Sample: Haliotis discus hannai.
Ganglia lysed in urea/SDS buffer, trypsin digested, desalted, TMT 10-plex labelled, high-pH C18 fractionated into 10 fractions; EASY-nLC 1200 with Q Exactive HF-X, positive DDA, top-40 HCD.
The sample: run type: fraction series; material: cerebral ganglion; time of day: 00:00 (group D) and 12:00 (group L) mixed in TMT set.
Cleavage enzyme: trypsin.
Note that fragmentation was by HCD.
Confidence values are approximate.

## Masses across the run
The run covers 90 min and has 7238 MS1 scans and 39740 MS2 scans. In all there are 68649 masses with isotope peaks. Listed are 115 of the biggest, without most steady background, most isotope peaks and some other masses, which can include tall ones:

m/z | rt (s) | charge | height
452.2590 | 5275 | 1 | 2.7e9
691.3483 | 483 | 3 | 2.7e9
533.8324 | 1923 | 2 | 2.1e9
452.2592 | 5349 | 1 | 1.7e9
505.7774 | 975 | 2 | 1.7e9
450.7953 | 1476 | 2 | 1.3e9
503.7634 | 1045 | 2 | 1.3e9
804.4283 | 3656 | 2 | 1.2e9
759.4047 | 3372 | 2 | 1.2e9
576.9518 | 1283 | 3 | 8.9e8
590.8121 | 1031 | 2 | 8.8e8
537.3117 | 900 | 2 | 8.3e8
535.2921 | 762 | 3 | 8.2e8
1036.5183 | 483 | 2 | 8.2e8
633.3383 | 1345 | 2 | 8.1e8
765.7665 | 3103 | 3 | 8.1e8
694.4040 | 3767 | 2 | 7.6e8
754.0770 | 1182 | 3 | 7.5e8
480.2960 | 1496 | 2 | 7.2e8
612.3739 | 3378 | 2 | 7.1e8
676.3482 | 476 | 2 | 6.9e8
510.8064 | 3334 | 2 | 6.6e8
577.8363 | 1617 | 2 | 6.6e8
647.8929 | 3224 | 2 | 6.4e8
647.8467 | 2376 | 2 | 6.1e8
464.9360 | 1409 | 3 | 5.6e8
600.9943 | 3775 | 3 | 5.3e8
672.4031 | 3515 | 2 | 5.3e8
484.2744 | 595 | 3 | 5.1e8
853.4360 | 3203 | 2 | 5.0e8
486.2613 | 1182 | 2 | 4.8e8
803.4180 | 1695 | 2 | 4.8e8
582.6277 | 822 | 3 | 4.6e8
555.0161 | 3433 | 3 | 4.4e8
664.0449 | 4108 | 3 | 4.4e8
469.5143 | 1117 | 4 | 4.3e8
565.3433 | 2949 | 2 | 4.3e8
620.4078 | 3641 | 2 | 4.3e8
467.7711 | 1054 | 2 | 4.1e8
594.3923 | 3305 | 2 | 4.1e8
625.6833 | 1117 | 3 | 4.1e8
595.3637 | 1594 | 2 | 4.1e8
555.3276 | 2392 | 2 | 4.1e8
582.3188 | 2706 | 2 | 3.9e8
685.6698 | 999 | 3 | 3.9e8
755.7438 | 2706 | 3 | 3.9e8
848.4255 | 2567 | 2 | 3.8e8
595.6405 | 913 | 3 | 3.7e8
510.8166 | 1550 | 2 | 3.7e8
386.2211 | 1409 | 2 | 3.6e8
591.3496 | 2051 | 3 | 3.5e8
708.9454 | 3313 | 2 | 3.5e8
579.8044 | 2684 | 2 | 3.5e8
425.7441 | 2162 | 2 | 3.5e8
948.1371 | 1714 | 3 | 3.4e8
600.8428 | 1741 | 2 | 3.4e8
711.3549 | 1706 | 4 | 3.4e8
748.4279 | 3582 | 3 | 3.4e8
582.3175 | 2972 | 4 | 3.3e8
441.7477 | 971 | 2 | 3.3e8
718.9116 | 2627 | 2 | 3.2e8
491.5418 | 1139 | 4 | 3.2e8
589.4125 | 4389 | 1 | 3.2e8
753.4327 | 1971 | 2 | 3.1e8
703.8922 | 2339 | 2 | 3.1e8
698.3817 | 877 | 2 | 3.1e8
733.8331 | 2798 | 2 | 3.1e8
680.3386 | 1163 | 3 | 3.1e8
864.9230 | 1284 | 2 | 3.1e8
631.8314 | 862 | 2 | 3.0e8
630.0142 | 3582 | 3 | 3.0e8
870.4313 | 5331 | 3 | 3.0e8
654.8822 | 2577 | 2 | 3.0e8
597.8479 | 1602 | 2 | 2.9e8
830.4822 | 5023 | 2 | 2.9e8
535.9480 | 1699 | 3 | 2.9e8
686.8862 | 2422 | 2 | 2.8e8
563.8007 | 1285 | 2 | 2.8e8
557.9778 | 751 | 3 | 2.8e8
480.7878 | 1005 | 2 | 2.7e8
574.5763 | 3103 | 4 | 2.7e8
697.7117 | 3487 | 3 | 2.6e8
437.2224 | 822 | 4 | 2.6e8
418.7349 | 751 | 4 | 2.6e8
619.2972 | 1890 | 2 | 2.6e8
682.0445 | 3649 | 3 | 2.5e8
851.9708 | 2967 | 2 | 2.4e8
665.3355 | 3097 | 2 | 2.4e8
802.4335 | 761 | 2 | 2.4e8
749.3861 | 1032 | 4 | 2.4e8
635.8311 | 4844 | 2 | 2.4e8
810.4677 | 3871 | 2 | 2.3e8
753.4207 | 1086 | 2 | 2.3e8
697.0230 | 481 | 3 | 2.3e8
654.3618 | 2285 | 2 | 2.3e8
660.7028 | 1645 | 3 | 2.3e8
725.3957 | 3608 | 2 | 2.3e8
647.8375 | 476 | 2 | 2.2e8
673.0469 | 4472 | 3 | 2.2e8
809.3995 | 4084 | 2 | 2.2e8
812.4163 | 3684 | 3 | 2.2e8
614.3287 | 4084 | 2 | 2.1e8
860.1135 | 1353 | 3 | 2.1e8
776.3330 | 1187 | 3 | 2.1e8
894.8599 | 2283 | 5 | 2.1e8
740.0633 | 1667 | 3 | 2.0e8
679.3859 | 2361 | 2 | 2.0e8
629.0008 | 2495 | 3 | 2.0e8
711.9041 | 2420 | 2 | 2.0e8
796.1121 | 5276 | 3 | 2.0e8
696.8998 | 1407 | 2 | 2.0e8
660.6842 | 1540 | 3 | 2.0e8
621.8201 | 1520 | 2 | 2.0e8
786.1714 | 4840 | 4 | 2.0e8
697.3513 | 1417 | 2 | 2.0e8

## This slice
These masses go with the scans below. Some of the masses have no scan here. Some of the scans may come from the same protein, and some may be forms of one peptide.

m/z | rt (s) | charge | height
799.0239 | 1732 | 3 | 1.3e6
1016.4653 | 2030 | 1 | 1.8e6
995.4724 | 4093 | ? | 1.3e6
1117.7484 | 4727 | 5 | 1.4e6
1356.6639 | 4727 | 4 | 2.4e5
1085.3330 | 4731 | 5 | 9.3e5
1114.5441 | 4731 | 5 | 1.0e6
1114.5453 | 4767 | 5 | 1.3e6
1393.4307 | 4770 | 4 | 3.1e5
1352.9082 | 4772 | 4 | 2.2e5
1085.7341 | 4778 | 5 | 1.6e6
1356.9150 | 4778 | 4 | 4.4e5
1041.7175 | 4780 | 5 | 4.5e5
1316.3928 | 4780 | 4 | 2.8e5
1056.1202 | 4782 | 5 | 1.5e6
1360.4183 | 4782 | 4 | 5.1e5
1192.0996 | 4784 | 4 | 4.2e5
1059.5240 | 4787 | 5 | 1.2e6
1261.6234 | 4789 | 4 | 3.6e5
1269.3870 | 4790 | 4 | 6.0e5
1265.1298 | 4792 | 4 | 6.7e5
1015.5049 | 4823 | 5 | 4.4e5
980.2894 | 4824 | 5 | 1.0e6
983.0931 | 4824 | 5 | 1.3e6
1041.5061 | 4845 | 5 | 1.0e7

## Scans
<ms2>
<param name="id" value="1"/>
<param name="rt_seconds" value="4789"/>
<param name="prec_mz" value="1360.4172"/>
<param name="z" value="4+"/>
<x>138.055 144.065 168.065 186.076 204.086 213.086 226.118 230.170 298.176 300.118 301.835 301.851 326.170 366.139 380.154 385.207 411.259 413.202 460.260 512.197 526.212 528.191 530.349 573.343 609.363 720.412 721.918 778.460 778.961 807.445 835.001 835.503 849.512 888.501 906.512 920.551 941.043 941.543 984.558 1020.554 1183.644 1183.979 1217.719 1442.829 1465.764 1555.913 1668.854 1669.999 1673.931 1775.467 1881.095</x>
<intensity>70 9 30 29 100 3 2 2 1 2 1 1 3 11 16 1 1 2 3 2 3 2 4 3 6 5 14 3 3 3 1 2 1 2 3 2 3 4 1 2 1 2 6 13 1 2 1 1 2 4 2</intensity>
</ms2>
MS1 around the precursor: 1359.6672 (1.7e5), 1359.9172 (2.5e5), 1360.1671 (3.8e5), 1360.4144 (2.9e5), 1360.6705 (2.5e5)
Likeliest peptide: no peptide assigned

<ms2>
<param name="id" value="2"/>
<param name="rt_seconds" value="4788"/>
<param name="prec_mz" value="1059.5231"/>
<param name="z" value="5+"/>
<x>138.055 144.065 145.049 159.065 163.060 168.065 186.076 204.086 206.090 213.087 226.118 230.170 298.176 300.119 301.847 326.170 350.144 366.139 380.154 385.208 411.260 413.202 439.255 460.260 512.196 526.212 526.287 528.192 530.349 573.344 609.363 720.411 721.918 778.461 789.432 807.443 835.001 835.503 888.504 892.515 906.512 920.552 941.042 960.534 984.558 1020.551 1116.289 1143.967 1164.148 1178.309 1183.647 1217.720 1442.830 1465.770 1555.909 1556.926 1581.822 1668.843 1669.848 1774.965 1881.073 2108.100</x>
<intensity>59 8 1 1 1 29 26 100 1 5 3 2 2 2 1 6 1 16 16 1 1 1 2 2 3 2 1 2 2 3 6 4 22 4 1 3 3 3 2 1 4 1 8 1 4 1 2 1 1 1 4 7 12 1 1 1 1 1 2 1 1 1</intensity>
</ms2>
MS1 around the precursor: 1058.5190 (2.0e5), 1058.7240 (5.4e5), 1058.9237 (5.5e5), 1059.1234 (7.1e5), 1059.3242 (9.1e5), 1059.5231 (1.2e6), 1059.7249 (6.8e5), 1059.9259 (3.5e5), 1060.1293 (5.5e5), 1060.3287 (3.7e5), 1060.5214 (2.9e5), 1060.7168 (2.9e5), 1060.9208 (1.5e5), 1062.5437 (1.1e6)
Likeliest peptide: not identified

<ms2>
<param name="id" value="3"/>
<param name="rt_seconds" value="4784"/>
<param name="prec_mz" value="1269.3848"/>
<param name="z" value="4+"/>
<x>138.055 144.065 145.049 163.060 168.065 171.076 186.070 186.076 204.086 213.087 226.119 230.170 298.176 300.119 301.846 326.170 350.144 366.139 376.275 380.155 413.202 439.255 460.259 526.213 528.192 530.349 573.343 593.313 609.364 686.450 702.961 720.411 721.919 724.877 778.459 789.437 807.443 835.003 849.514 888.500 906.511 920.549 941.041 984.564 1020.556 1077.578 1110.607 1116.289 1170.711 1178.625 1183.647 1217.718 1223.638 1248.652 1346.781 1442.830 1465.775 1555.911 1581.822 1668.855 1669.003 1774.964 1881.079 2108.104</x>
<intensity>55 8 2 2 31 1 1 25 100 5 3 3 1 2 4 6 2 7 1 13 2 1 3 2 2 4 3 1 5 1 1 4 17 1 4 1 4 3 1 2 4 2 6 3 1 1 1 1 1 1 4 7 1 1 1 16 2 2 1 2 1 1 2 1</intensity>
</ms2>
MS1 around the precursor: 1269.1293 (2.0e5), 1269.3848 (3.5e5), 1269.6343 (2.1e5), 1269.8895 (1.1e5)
Likeliest peptide: no confident match

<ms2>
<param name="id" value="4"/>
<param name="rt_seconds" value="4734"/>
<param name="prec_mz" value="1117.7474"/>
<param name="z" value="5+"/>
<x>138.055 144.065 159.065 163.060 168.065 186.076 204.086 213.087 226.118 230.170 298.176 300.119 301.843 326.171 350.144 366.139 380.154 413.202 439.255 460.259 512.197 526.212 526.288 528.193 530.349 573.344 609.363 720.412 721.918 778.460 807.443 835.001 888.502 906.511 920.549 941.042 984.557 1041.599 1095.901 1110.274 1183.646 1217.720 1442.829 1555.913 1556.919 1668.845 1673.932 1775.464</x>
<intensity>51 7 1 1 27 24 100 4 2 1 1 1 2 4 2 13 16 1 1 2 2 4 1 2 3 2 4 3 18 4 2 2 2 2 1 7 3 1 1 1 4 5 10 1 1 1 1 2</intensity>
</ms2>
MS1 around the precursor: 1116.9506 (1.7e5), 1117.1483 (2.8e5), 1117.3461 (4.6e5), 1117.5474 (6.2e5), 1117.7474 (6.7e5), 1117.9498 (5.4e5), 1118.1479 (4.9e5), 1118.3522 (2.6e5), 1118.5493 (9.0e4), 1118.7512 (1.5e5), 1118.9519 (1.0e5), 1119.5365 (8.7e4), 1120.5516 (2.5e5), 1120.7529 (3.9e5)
Likeliest peptide: not identified

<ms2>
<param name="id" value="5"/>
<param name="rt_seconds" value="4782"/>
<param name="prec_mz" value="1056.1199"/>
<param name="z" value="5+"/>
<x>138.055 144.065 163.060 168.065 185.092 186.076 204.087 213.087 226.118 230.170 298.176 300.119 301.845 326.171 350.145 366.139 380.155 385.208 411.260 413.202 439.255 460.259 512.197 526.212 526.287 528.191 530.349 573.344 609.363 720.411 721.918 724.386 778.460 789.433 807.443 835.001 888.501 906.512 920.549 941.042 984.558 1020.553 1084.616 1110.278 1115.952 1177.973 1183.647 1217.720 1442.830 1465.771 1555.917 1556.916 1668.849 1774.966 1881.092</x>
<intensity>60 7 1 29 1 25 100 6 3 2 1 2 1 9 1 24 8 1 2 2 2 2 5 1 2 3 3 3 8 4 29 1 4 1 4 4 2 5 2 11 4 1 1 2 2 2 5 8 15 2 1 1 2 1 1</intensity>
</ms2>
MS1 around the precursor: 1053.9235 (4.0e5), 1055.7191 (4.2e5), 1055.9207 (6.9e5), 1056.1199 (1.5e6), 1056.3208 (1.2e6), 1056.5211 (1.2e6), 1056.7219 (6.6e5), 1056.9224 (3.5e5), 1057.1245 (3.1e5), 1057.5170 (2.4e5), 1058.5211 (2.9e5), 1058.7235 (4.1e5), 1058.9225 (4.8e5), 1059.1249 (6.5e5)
Likeliest peptide: [TMT6plex]-TELFSVN[Glycan:HexNAc4Hex6Fuc1]GTSLSPDILPQPTVAYRPGK[TMT6plex]
Match confidence: probable
Source protein: Hemocyanin type 1 (A0A7R6RYX0, Haliotis discus)
Matched peaks: 530.349 is y3 +PGK[TMT6plex]; 920.549 is y6 +AYR; 1217.720 is y9 +PTV; 609.363 is y9 2+; 1442.830 is y11 +PQ; 721.918 is y11 2+; 1555.917 is y12 +L; 778.460 is y12 2+; 835.001 is y13 2+ +I; 1881.092 is y15 +PD; 941.042 is y15 2+; 984.558 is y16 2+ +S; 1084.616 is y18 2+ +SL; 460.259 is b2 +[TMT6plex]-TE; 573.344 is b3 +L; 720.411 is b4 +F; 807.443 is b5 +S; 906.512 is b6 +V; 1020.553 is b7 +N; 1465.771 is b12; 789.433 is b5-H2O; 888.501 is b6-H2O; 138.055 is HexNAc fragment; 144.065 is HexNAc fragment; 168.065 is HexNAc-2H2O; 186.076 is HexNAc-H2O; 204.087 is HexNAc; 366.139 is HexHexNAc; 512.197 is HexHexNAcFuc; 528.191 is Hex2HexNAc; 1115.952 is Y0 3+; 1183.647 is Y1 3+; 1774.966 is Y1 2+; 185.092 is int(SP); 213.087 is int(PD); 226.118 is int(PQ); 298.176 is int(LSP); 300.119 is int(SPD); 326.171 is int(PDI); 385.208 is int(SLSP); 413.202 is int(LSPD); 439.255 is int(PDIL); 230.170 is intact tag; 1556.916 is y12 isotope

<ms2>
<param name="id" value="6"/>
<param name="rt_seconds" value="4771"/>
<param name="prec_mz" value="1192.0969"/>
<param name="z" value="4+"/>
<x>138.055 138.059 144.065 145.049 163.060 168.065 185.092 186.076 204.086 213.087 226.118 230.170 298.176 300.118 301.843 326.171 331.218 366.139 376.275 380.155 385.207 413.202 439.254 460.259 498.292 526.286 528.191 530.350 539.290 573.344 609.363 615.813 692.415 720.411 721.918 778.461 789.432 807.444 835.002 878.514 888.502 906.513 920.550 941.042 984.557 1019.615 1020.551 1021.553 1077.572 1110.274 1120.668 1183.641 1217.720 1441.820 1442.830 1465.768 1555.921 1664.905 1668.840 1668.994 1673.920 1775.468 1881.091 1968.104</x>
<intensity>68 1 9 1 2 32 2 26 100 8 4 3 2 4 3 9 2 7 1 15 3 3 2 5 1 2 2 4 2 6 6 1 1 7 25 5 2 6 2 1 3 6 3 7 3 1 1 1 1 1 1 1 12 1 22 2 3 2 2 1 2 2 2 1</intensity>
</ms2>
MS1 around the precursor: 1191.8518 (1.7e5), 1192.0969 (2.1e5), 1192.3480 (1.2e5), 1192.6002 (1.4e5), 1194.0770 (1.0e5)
Likeliest peptide: unknown

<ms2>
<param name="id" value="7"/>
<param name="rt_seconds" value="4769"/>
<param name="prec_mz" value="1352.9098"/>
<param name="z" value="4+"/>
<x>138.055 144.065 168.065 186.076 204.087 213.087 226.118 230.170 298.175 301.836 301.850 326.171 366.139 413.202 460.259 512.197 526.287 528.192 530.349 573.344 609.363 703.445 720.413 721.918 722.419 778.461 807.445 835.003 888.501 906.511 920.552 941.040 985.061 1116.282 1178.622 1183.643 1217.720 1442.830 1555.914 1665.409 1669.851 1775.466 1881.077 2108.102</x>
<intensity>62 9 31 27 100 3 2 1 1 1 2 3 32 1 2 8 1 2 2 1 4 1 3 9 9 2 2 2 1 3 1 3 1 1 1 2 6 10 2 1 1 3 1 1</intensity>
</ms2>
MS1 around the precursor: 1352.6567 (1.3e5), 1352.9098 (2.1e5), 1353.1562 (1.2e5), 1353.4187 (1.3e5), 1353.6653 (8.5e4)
Likeliest peptide: no peptide assigned

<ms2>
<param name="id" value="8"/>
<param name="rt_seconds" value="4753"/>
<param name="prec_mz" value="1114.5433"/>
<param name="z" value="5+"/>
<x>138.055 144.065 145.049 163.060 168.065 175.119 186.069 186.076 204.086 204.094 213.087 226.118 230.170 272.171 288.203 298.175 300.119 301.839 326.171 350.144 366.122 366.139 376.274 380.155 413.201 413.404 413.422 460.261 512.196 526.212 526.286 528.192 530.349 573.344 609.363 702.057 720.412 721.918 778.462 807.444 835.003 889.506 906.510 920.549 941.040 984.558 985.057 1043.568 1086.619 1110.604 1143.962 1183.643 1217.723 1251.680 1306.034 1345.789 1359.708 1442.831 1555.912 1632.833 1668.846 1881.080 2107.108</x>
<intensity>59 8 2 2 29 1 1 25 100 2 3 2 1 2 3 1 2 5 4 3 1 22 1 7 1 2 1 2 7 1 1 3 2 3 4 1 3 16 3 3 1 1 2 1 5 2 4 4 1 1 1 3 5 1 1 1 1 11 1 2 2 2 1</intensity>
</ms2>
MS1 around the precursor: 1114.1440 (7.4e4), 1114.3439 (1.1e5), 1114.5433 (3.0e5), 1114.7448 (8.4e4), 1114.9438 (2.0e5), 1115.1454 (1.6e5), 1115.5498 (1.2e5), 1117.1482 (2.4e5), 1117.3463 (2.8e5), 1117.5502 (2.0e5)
Likeliest peptide: no reliable match

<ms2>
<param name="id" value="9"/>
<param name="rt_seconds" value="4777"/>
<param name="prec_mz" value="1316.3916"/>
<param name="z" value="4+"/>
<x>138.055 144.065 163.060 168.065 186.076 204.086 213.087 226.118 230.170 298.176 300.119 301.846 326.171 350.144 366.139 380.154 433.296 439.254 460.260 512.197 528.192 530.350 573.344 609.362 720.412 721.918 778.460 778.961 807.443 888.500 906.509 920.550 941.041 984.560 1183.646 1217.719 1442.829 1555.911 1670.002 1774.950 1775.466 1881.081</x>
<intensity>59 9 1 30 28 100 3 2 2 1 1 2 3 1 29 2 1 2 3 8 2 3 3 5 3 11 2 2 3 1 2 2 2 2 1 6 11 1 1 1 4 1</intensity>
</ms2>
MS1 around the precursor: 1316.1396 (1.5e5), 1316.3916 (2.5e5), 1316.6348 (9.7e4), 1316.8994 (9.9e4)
Likeliest peptide: not identified

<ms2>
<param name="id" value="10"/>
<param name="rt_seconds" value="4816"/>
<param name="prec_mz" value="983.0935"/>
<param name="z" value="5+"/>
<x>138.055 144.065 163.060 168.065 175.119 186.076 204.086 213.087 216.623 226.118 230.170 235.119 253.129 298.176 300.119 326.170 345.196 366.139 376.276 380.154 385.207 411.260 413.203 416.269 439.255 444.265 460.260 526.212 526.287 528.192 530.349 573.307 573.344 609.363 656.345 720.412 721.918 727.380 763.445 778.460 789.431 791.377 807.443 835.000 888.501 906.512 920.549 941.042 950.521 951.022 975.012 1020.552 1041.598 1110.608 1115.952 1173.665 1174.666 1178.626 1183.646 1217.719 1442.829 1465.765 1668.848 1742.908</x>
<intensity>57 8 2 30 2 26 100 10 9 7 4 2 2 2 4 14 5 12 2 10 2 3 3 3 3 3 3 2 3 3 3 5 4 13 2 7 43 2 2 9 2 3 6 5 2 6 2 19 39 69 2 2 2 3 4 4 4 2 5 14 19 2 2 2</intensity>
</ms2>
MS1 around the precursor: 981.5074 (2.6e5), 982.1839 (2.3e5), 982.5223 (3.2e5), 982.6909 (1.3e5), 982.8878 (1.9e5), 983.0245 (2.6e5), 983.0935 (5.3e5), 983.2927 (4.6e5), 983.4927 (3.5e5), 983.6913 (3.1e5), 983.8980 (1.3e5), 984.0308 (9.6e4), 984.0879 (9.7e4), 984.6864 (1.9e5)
Likeliest peptide: [TMT6plex]-TELFSVNGTSLSPDILPQPTVAYRPGK[TMT6plex], glycosylated (about 1566 Da of glycan, composition uncertain)
Match confidence: probable
Source protein: Hemocyanin type 1 (A0A7R6RYX0, Haliotis discus)
Matched peaks: 376.276 is y1 +K[TMT6plex]; 530.349 is y3 +PG; 920.549 is y6 +AYR; 1217.719 is y9 +PTV; 609.363 is y9 2+; 1442.829 is y11 +PQ; 721.918 is y11 2+; 778.460 is y12 2+ +L; 835.000 is y13 2+ +I; 941.042 is y15 2+ +PD; 460.260 is b2 +[TMT6plex]-TE; 573.344 is b3 +L; 720.412 is b4 +F; 807.443 is b5 +S; 906.512 is b6 +V; 1020.552 is b7 +N; 1178.626 is b9 +GT; 1465.765 is b12 +SLS; 416.269 is y2-NH3; 789.431 is b5-H2O; 888.501 is b6-H2O; 138.055 is HexNAc fragment; 144.065 is HexNAc fragment; 168.065 is HexNAc-2H2O; 186.076 is HexNAc-H2O; 204.086 is HexNAc; 366.139 is HexHexNAc; 528.192 is Hex2HexNAc; 1115.952 is Y0 3+; 1183.646 is Y1 3+; 213.087 is int(PD); 226.118 is int(PQ); 298.176 is int(LSP); 300.119 is int(SPD); 326.170 is int(PDI); 385.207 is int(SLSP); 413.203 is int(LSPD); 439.255 is int(PDIL); 230.170 is intact tag

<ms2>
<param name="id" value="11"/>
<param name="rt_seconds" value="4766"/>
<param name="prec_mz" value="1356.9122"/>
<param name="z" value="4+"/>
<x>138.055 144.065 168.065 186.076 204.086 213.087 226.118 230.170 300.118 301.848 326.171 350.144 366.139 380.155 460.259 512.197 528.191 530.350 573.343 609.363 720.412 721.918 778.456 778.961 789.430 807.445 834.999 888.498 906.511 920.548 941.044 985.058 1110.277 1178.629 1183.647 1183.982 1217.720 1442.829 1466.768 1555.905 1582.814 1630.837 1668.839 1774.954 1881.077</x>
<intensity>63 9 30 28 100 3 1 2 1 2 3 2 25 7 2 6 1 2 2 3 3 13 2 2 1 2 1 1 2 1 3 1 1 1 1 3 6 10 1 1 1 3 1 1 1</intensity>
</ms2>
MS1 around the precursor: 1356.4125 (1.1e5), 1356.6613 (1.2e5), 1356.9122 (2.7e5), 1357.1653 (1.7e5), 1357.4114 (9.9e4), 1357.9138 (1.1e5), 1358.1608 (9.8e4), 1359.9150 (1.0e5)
Likeliest peptide: no confident match

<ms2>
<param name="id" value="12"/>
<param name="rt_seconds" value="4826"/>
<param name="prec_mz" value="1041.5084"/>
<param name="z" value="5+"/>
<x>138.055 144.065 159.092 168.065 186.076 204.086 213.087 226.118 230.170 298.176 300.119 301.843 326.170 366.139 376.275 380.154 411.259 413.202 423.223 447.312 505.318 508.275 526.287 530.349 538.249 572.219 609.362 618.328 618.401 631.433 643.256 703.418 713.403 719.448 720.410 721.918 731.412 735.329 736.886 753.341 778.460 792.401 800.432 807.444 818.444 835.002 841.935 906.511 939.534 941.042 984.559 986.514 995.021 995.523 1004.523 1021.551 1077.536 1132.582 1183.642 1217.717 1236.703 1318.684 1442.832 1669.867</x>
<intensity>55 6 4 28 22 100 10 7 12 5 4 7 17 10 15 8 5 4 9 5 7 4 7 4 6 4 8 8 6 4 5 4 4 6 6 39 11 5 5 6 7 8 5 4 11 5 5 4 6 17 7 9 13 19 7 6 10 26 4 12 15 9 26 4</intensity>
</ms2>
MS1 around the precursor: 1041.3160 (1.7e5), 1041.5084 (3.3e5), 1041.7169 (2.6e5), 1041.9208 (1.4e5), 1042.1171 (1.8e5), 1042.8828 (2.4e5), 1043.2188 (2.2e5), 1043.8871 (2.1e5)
Likeliest peptide: none found

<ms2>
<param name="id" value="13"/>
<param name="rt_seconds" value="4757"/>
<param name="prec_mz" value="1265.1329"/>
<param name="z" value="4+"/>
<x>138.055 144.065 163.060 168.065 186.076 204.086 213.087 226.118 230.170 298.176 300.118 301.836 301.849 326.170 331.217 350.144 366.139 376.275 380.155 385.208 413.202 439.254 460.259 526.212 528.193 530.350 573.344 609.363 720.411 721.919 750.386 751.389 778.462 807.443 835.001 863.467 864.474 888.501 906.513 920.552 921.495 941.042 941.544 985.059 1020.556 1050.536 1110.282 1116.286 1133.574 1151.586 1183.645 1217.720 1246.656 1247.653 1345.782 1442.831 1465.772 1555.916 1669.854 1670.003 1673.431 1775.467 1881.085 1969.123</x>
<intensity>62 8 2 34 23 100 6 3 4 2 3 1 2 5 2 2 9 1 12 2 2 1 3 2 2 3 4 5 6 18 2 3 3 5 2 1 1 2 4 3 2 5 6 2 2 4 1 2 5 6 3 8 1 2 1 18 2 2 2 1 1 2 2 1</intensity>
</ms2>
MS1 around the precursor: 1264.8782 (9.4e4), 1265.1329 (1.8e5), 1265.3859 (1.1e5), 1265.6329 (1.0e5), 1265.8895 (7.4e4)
Likeliest peptide: [TMT6plex]-TELFSVNGTSLSPDILPQPTVAYRPGK[TMT6plex], glycosylated (about 1712 Da of glycan, composition uncertain)
Match confidence: probable
Source protein: Hemocyanin type 1 (A0A7R6RYX0, Haliotis discus)
Matched peaks: 376.275 is y1 +K[TMT6plex]; 530.350 is y3 +PG; 920.552 is y6 +AYR; 1217.720 is y9 +PTV; 609.363 is y9 2+; 1345.782 is y10 +Q; 1442.831 is y11 +P; 721.919 is y11 2+; 1555.916 is y12 +L; 778.462 is y12 2+; 835.001 is y13 2+ +I; 1881.085 is y15 +PD; 941.042 is y15 2+; 331.217 is b1 +[TMT6plex]-T; 460.259 is b2 +E; 573.344 is b3 +L; 720.411 is b4 +F; 807.443 is b5 +S; 906.513 is b6 +V; 1020.556 is b7 +N; 1465.772 is b12; 888.501 is b6-H2O; 1247.653 is b10-H2O; 138.055 is HexNAc fragment; 144.065 is HexNAc fragment; 168.065 is HexNAc-2H2O; 186.076 is HexNAc-H2O; 204.086 is HexNAc; 366.139 is HexHexNAc; 528.193 is Hex2HexNAc; 1183.645 is Y1 3+; 1673.431 is Y0 2+; 213.087 is int(PD); 226.118 is int(PQ); 298.176 is int(LSP); 300.118 is int(SPD); 326.170 is int(PDI); 385.208 is int(SLSP); 413.202 is int(LSPD); 439.254 is int(PDIL); 230.170 is intact tag; 941.544 is y15 2+ isotope

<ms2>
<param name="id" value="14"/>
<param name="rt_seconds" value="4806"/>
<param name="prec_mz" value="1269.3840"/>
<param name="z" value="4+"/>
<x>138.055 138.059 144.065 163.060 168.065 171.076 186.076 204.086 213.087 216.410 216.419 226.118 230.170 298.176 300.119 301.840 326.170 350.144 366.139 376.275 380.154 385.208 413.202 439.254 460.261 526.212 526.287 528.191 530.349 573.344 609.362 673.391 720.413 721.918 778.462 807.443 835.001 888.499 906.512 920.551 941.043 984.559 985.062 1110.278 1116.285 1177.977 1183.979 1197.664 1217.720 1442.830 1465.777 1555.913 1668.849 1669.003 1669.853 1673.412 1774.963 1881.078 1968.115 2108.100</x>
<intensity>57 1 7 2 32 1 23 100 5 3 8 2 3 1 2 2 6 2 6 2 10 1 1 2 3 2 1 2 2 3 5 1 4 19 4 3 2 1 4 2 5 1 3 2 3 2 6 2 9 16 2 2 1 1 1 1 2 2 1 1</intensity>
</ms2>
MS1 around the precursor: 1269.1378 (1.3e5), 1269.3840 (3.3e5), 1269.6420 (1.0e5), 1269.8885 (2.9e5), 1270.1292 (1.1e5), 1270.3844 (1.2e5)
Likeliest peptide: [TMT6plex]-TELFSVNGTSLSPDILPQPTVAYRPGK[TMT6plex], glycosylated (about 1728 Da of glycan, composition uncertain), taking the precursor as the M+1 isotope peak
Match confidence: probable
Source protein: Hemocyanin type 1 (A0A7R6RYX0, Haliotis discus)
Matched peaks: 376.275 is y1 +K[TMT6plex]; 530.349 is y3 +PG; 920.551 is y6 +AYR; 1217.720 is y9 +PTV; 609.362 is y9 2+; 673.391 is y10 2+ +Q; 1442.830 is y11 +P; 721.918 is y11 2+; 1555.913 is y12 +L; 778.462 is y12 2+; 1669.003 is y13 +I; 835.001 is y13 2+; 1881.078 is y15 +PD; 941.043 is y15 2+; 1968.115 is y16 +S; 984.559 is y16 2+; 460.261 is b2 +[TMT6plex]-TE; 573.344 is b3 +L; 720.413 is b4 +F; 807.443 is b5 +S; 906.512 is b6 +V; 1465.777 is b12; 888.499 is b6-H2O; 138.055 is HexNAc fragment; 144.065 is HexNAc fragment; 168.065 is HexNAc-2H2O; 186.076 is HexNAc-H2O; 204.086 is HexNAc; 366.139 is HexHexNAc; 528.191 is Hex2HexNAc; 1673.412 is Y0 2+; 1774.963 is Y1 2+; 213.087 is int(PD); 226.118 is int(PQ); 298.176 is int(LSP); 300.119 is int(SPD); 326.170 is int(PDI); 385.208 is int(SLSP); 413.202 is int(LSPD); 439.254 is int(PDIL); 230.170 is intact tag

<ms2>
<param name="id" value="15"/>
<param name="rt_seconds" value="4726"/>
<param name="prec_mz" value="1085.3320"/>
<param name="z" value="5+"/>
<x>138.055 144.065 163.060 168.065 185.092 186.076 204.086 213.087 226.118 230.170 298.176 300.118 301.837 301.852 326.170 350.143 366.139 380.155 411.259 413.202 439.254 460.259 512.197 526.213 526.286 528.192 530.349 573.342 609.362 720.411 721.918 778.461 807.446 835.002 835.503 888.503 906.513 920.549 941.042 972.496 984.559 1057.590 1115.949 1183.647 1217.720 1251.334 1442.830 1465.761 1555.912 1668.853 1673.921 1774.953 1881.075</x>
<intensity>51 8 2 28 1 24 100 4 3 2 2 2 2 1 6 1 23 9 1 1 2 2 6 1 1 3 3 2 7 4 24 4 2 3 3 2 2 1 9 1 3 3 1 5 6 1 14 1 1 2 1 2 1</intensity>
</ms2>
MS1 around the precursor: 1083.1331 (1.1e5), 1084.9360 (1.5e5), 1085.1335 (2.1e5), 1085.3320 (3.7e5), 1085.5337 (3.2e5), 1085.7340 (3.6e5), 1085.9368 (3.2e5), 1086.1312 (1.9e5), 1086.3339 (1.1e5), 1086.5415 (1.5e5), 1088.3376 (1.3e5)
Likeliest peptide: [TMT6plex]-TELFSVNGTSLSPDILPQPTVAYRPGK[TMT6plex], glycosylated (about 2077 Da of glycan, composition uncertain)
Match confidence: probable
Source protein: Hemocyanin type 1 (A0A7R6RYX0, Haliotis discus)
Matched peaks: 530.349 is y3 +PGK[TMT6plex]; 920.549 is y6 +AYR; 1217.720 is y9 +PTV; 609.362 is y9 2+; 1442.830 is y11 +PQ; 721.918 is y11 2+; 1555.912 is y12 +L; 778.461 is y12 2+; 835.002 is y13 2+ +I; 1881.075 is y15 +PD; 941.042 is y15 2+; 984.559 is y16 2+ +S; 460.259 is b2 +[TMT6plex]-TE; 573.342 is b3 +L; 720.411 is b4 +F; 807.446 is b5 +S; 906.513 is b6 +V; 1465.761 is b12; 888.503 is b6-H2O; 138.055 is HexNAc fragment; 144.065 is HexNAc fragment; 168.065 is HexNAc-2H2O; 186.076 is HexNAc-H2O; 204.086 is HexNAc; 366.139 is HexHexNAc; 512.197 is HexHexNAcFuc; 528.192 is Hex2HexNAc; 1115.949 is Y0 3+; 1183.647 is Y1 3+; 1251.334 is Y2 3+; 1774.953 is Y1 2+; 185.092 is int(SP); 213.087 is int(PD); 226.118 is int(PQ); 298.176 is int(LSP); 300.118 is int(SPD); 326.170 is int(PDI); 413.202 is int(LSPD); 439.254 is int(PDIL); 230.170 is intact tag; 835.503 is y13 2+ isotope

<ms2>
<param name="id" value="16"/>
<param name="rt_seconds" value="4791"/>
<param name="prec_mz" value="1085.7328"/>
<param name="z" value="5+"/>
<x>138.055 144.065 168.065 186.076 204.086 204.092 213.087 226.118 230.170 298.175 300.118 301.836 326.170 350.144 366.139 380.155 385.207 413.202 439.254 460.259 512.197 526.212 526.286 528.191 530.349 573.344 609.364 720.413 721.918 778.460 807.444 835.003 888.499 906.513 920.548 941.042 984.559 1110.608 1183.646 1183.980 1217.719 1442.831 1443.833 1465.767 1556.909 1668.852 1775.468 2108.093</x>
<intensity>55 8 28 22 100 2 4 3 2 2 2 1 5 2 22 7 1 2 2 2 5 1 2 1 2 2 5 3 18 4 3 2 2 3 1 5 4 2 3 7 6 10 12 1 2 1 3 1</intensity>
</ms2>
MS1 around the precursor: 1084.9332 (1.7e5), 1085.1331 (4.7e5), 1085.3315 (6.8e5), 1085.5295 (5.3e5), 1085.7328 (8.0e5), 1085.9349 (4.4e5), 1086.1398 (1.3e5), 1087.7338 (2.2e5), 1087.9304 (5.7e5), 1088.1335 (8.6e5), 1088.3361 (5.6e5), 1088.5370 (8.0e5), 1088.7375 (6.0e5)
Likeliest peptide: not identified

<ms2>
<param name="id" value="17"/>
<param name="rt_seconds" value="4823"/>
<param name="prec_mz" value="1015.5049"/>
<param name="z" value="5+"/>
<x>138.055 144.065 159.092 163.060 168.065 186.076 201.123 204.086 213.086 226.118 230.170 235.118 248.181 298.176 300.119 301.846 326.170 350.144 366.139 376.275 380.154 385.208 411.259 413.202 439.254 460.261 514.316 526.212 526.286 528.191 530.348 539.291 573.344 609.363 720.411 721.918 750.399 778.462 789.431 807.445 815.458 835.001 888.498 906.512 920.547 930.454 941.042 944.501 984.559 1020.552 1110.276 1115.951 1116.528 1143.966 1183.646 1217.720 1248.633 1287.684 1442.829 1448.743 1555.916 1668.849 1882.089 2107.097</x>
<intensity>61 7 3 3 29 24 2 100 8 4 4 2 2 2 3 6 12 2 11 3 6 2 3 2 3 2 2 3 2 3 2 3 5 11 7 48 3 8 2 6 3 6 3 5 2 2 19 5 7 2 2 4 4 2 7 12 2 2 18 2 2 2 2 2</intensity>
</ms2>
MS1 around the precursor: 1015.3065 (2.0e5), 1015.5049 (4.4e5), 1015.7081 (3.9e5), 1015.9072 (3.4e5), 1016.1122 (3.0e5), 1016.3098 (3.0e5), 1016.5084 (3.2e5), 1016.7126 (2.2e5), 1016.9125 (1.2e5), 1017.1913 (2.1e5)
Likeliest peptide: [TMT6plex]-TELFSVNGTSLSPDILPQPTVAYRPGK[TMT6plex], glycosylated (about 1728 Da of glycan, composition uncertain)
Match confidence: probable
Source protein: Hemocyanin type 1 (A0A7R6RYX0, Haliotis discus)
Matched peaks: 376.275 is y1 +K[TMT6plex]; 530.348 is y3 +PG; 920.547 is y6 +AYR; 1217.720 is y9 +PTV; 609.363 is y9 2+; 1442.829 is y11 +PQ; 721.918 is y11 2+; 1555.916 is y12 +L; 778.462 is y12 2+; 835.001 is y13 2+ +I; 941.042 is y15 2+ +PD; 984.559 is y16 2+ +S; 460.261 is b2 +[TMT6plex]-TE; 573.344 is b3 +L; 720.411 is b4 +F; 807.445 is b5 +S; 906.512 is b6 +V; 1020.552 is b7 +N; 789.431 is b5-H2O; 888.498 is b6-H2O; 1248.633 is b10-NH3; 1448.743 is b12-NH3; 138.055 is HexNAc fragment; 144.065 is HexNAc fragment; 168.065 is HexNAc-2H2O; 186.076 is HexNAc-H2O; 204.086 is HexNAc; 366.139 is HexHexNAc; 528.191 is Hex2HexNAc; 1115.951 is Y0 3+; 1183.646 is Y1 3+; 201.123 is int(SL); 213.086 is int(PD); 226.118 is int(PQ); 298.176 is int(LSP); 300.119 is int(SPD); 326.170 is int(PDI); 385.208 is int(SLSP); 413.202 is int(LSPD); 439.254 is int(PDIL); 230.170 is intact tag

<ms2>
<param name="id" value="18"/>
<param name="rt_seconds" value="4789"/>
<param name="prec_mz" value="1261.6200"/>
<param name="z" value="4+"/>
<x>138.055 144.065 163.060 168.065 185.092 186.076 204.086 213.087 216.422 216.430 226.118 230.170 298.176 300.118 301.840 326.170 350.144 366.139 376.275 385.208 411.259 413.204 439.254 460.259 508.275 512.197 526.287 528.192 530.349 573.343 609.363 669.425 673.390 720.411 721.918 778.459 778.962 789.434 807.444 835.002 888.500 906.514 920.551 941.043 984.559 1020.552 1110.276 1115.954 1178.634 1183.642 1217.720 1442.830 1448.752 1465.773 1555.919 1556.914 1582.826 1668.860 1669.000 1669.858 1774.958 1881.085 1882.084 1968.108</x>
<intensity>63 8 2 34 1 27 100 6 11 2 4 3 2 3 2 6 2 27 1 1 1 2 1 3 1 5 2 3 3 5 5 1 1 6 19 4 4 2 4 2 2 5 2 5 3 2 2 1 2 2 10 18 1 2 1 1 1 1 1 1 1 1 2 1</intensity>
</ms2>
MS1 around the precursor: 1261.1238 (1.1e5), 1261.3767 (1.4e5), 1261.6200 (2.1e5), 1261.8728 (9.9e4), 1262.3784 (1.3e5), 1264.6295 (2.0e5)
Likeliest peptide: [TMT6plex]-TELFSVNGTSLSPDILPQPTVAYRPGK[TMT6plex], glycosylated (about 1696 Da of glycan, composition uncertain), taking the precursor as the M+2 isotope peak
Match confidence: probable
Source protein: Hemocyanin type 1 (A0A7R6RYX0, Haliotis discus)
Matched peaks: 376.275 is y1 +K[TMT6plex]; 530.349 is y3 +PG; 920.551 is y6 +AYR; 1217.720 is y9 +PTV; 609.363 is y9 2+; 673.390 is y10 2+ +Q; 1442.830 is y11 +P; 721.918 is y11 2+; 1555.919 is y12 +L; 778.459 is y12 2+; 1669.000 is y13 +I; 835.002 is y13 2+; 1881.085 is y15 +PD; 941.043 is y15 2+; 1968.108 is y16 +S; 984.559 is y16 2+; 460.259 is b2 +[TMT6plex]-TE; 573.343 is b3 +L; 720.411 is b4 +F; 807.444 is b5 +S; 906.514 is b6 +V; 1020.552 is b7 +N; 1178.634 is b9 +GT; 1465.773 is b12 +SLS; 669.425 is y4-NH3; 789.434 is b5-H2O; 888.500 is b6-H2O; 1448.752 is b12-NH3; 138.055 is HexNAc fragment; 144.065 is HexNAc fragment; 168.065 is HexNAc-2H2O; 186.076 is HexNAc-H2O; 204.086 is HexNAc; 366.139 is HexHexNAc; 512.197 is HexHexNAcFuc; 528.192 is Hex2HexNAc; 1115.954 is Y0 3+; 1183.642 is Y1 3+; 1774.958 is Y1 2+; 185.092 is int(SP); 213.087 is int(PD); 226.118 is int(PQ); 298.176 is int(LSP); 300.118 is int(SPD); 326.170 is int(PDI); 385.208 is int(SLSP); 413.204 is int(LSPD); 439.254 is int(PDIL); 230.170 is intact tag; 778.962 is y12 2+ isotope; 1556.914 is y12 isotope; 1882.084 is y15 isotope

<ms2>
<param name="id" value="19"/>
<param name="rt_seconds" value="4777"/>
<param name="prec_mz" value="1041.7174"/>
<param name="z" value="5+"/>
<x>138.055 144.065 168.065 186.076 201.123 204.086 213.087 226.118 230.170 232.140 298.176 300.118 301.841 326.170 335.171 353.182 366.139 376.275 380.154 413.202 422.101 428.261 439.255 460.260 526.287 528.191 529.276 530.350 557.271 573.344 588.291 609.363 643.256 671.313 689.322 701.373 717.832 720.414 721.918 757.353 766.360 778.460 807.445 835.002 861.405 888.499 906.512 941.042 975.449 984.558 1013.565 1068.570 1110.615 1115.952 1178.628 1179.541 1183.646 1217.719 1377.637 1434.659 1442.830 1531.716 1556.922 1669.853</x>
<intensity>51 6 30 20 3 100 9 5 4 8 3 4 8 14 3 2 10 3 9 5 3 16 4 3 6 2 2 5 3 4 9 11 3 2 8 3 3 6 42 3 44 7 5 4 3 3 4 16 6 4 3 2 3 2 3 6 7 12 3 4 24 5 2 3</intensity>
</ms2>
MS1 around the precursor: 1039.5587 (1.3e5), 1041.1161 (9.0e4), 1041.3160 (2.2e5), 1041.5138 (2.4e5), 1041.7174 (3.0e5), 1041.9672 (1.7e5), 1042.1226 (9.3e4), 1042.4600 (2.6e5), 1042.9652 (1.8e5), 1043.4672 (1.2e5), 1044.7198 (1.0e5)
Likeliest peptide: [TMT6plex]-TELFSVNGTSLSPDILPQPTVAYRPGK[TMT6plex], glycosylated (about 1858 Da of glycan, composition uncertain), taking the precursor as the M+1 isotope peak
Match confidence: probable
Source protein: Hemocyanin type 1 (A0A7R6RYX0, Haliotis discus)
Matched peaks: 376.275 is y1 +K[TMT6plex]; 530.350 is y3 +PG; 1217.719 is y9; 609.363 is y9 2+; 1442.830 is y11 +PQ; 721.918 is y11 2+; 778.460 is y12 2+ +L; 835.002 is y13 2+ +I; 941.042 is y15 2+ +PD; 984.558 is y16 2+ +S; 460.260 is b2 +[TMT6plex]-TE; 573.344 is b3 +L; 720.414 is b4 +F; 807.445 is b5 +S; 906.512 is b6 +V; 1178.628 is b9 +NGT; 888.499 is b6-H2O; 138.055 is HexNAc fragment; 144.065 is HexNAc fragment; 168.065 is HexNAc-2H2O; 186.076 is HexNAc-H2O; 204.086 is HexNAc; 366.139 is HexHexNAc; 528.191 is Hex2HexNAc; 1115.952 is Y0 3+; 1183.646 is Y1 3+; 201.123 is int(SL); 213.087 is int(PD); 226.118 is int(PQ); 298.176 is int(LSP); 300.118 is int(SPD); 326.170 is int(PDI); 413.202 is int(LSPD); 439.255 is int(PDIL); 230.170 is intact tag

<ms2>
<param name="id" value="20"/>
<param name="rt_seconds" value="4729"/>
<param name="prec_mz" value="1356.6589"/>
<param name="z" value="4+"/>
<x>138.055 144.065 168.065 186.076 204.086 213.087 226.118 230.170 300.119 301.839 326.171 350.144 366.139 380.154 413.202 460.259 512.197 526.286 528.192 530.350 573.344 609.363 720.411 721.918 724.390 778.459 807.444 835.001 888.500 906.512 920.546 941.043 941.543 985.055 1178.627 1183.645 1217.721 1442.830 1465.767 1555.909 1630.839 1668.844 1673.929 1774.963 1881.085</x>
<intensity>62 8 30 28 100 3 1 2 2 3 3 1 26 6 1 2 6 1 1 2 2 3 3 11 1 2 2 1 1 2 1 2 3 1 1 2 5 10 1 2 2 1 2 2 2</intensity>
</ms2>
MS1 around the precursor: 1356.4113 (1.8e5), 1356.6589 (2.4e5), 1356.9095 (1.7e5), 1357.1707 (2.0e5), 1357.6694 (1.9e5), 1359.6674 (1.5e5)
Likeliest peptide: not identified

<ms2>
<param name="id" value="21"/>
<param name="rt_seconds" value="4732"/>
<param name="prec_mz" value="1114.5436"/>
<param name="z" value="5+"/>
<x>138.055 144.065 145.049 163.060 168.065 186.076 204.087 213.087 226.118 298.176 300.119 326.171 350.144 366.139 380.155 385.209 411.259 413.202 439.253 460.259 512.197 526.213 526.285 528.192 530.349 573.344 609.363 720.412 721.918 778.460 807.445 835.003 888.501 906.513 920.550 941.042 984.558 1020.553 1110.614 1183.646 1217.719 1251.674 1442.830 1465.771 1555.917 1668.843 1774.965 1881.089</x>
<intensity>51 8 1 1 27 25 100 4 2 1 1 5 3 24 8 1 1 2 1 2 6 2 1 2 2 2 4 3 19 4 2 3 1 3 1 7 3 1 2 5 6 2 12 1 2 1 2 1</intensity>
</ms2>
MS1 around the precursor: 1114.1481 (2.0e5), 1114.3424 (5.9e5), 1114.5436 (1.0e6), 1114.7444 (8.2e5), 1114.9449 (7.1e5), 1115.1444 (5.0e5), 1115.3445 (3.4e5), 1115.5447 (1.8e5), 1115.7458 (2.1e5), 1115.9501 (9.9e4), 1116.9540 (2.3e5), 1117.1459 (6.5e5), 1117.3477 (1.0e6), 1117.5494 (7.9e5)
Likeliest peptide: no peptide assigned

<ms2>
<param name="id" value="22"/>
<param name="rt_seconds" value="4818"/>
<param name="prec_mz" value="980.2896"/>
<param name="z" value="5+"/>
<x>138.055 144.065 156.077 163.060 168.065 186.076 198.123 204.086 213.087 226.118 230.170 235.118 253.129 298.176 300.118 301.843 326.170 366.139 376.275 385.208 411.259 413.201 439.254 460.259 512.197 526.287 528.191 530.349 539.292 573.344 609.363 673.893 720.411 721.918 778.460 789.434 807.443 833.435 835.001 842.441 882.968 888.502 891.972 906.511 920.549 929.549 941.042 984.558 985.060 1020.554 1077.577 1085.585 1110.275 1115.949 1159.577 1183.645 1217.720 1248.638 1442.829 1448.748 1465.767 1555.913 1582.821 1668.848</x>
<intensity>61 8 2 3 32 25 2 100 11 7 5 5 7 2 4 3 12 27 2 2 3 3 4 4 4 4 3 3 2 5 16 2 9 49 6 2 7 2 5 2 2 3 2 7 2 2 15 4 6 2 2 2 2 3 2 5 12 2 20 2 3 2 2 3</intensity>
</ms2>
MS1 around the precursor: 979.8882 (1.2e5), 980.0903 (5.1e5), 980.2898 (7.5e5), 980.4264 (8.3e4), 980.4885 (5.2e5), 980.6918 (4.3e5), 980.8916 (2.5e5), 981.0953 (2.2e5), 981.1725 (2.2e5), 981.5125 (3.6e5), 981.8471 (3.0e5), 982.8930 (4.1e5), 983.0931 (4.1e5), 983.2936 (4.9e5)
Likeliest peptide: [TMT6plex]-TELFSVNGTSLSPDILPQPTVAYRPGK[TMT6plex], glycosylated (about 1550 Da of glycan, composition uncertain), taking the precursor as the M+2 isotope peak
Match confidence: probable
Source protein: Hemocyanin type 1 (A0A7R6RYX0, Haliotis discus)
Matched peaks: 376.275 is y1 +K[TMT6plex]; 530.349 is y3 +PG; 920.549 is y6 +AYR; 1217.720 is y9 +PTV; 609.363 is y9 2+; 1442.829 is y11 +PQ; 721.918 is y11 2+; 1555.913 is y12 +L; 778.460 is y12 2+; 835.001 is y13 2+ +I; 941.042 is y15 2+ +PD; 984.558 is y16 2+ +S; 460.259 is b2 +[TMT6plex]-TE; 573.344 is b3 +L; 720.411 is b4 +F; 807.443 is b5 +S; 906.511 is b6 +V; 1020.554 is b7 +N; 1077.577 is b8 +G; 1465.767 is b12; 789.434 is b5-H2O; 888.502 is b6-H2O; 1248.638 is b10-NH3; 1448.748 is b12-NH3; 138.055 is HexNAc fragment; 144.065 is HexNAc fragment; 168.065 is HexNAc-2H2O; 186.076 is HexNAc-H2O; 204.086 is HexNAc; 366.139 is HexHexNAc; 512.197 is HexHexNAcFuc; 528.191 is Hex2HexNAc; 1115.949 is Y0 3+; 1183.645 is Y1 3+; 198.123 is int(PQ-CO); 213.087 is int(PD); 226.118 is int(PQ); 298.176 is int(LSP); 300.118 is int(SPD); 326.170 is int(PDI); 385.208 is int(SLSP); 413.201 is int(LSPD); 439.254 is int(PDIL); 230.170 is intact tag; 985.060 is y16 2+ isotope

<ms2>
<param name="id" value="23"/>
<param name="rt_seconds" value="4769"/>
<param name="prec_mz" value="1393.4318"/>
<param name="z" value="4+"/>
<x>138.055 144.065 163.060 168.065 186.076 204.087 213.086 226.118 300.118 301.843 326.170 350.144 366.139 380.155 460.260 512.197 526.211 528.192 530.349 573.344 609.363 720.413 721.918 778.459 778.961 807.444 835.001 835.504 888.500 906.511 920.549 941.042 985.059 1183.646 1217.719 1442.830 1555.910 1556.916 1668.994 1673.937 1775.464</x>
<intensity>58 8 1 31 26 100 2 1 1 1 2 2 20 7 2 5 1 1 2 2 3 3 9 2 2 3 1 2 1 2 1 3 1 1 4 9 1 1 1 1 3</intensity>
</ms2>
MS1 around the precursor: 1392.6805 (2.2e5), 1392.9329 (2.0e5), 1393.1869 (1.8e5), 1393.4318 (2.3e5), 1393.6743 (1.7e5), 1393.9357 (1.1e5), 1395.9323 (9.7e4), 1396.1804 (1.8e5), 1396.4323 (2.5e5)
Likeliest peptide: unassigned

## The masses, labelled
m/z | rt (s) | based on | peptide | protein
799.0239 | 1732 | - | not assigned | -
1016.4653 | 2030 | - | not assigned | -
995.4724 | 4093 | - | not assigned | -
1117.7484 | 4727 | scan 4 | not assigned | -
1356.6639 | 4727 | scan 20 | not assigned | -
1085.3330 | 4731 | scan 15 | [TMT6plex]-TELFSVNGTSLSPDILPQPTVAYRPGK[TMT6plex], glycosylated (about 2077 Da of glycan, composition uncertain) | Hemocyanin type 1 (A0A7R6RYX0)
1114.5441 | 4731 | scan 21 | not assigned | -
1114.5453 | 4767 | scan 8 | not assigned | -
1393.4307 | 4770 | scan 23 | not assigned | -
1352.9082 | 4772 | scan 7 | not assigned | -
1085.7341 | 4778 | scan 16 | not assigned | -
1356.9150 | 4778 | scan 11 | not assigned | -
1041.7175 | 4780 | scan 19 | [TMT6plex]-TELFSVNGTSLSPDILPQPTVAYRPGK[TMT6plex], glycosylated (about 1858 Da of glycan, composition uncertain), taking the precursor as the M+1 isotope peak | Hemocyanin type 1 (A0A7R6RYX0)
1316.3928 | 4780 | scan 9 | not assigned | -
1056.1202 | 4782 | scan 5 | [TMT6plex]-TELFSVN[Glycan:HexNAc4Hex6Fuc1]GTSLSPDILPQPTVAYRPGK[TMT6plex] | Hemocyanin type 1 (A0A7R6RYX0)
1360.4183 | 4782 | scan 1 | not assigned | -
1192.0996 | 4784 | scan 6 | not assigned | -
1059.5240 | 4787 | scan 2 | not assigned | -
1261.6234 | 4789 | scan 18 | [TMT6plex]-TELFSVNGTSLSPDILPQPTVAYRPGK[TMT6plex] plus an N-glycan near 1696 Da; its composition is open, taking the precursor as the M+2 isotope peak | Hemocyanin type 1 (A0A7R6RYX0)
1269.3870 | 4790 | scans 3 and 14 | [TMT6plex]-TELFSVNGTSLSPDILPQPTVAYRPGK[TMT6plex] with an N-glycan of about 1728 Da, composition not settled, taking the precursor as the M+1 isotope peak | Hemocyanin type 1 (A0A7R6RYX0)
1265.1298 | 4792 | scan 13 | [TMT6plex]-TELFSVNGTSLSPDILPQPTVAYRPGK[TMT6plex] with an N-glycan of about 1712 Da, composition not settled | Hemocyanin type 1 (A0A7R6RYX0)
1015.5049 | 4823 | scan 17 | [TMT6plex]-TELFSVNGTSLSPDILPQPTVAYRPGK[TMT6plex] carrying about 1728 Da of N-glycan of unsettled composition | Hemocyanin type 1 (A0A7R6RYX0)
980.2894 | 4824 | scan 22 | [TMT6plex]-TELFSVNGTSLSPDILPQPTVAYRPGK[TMT6plex], glycosylated (about 1550 Da of glycan, composition uncertain), taking the precursor as the M+2 isotope peak | Hemocyanin type 1 (A0A7R6RYX0)
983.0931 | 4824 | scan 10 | [TMT6plex]-TELFSVNGTSLSPDILPQPTVAYRPGK[TMT6plex], glycosylated (about 1566 Da of glycan, composition uncertain) | Hemocyanin type 1 (A0A7R6RYX0)
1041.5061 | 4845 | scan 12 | not assigned | -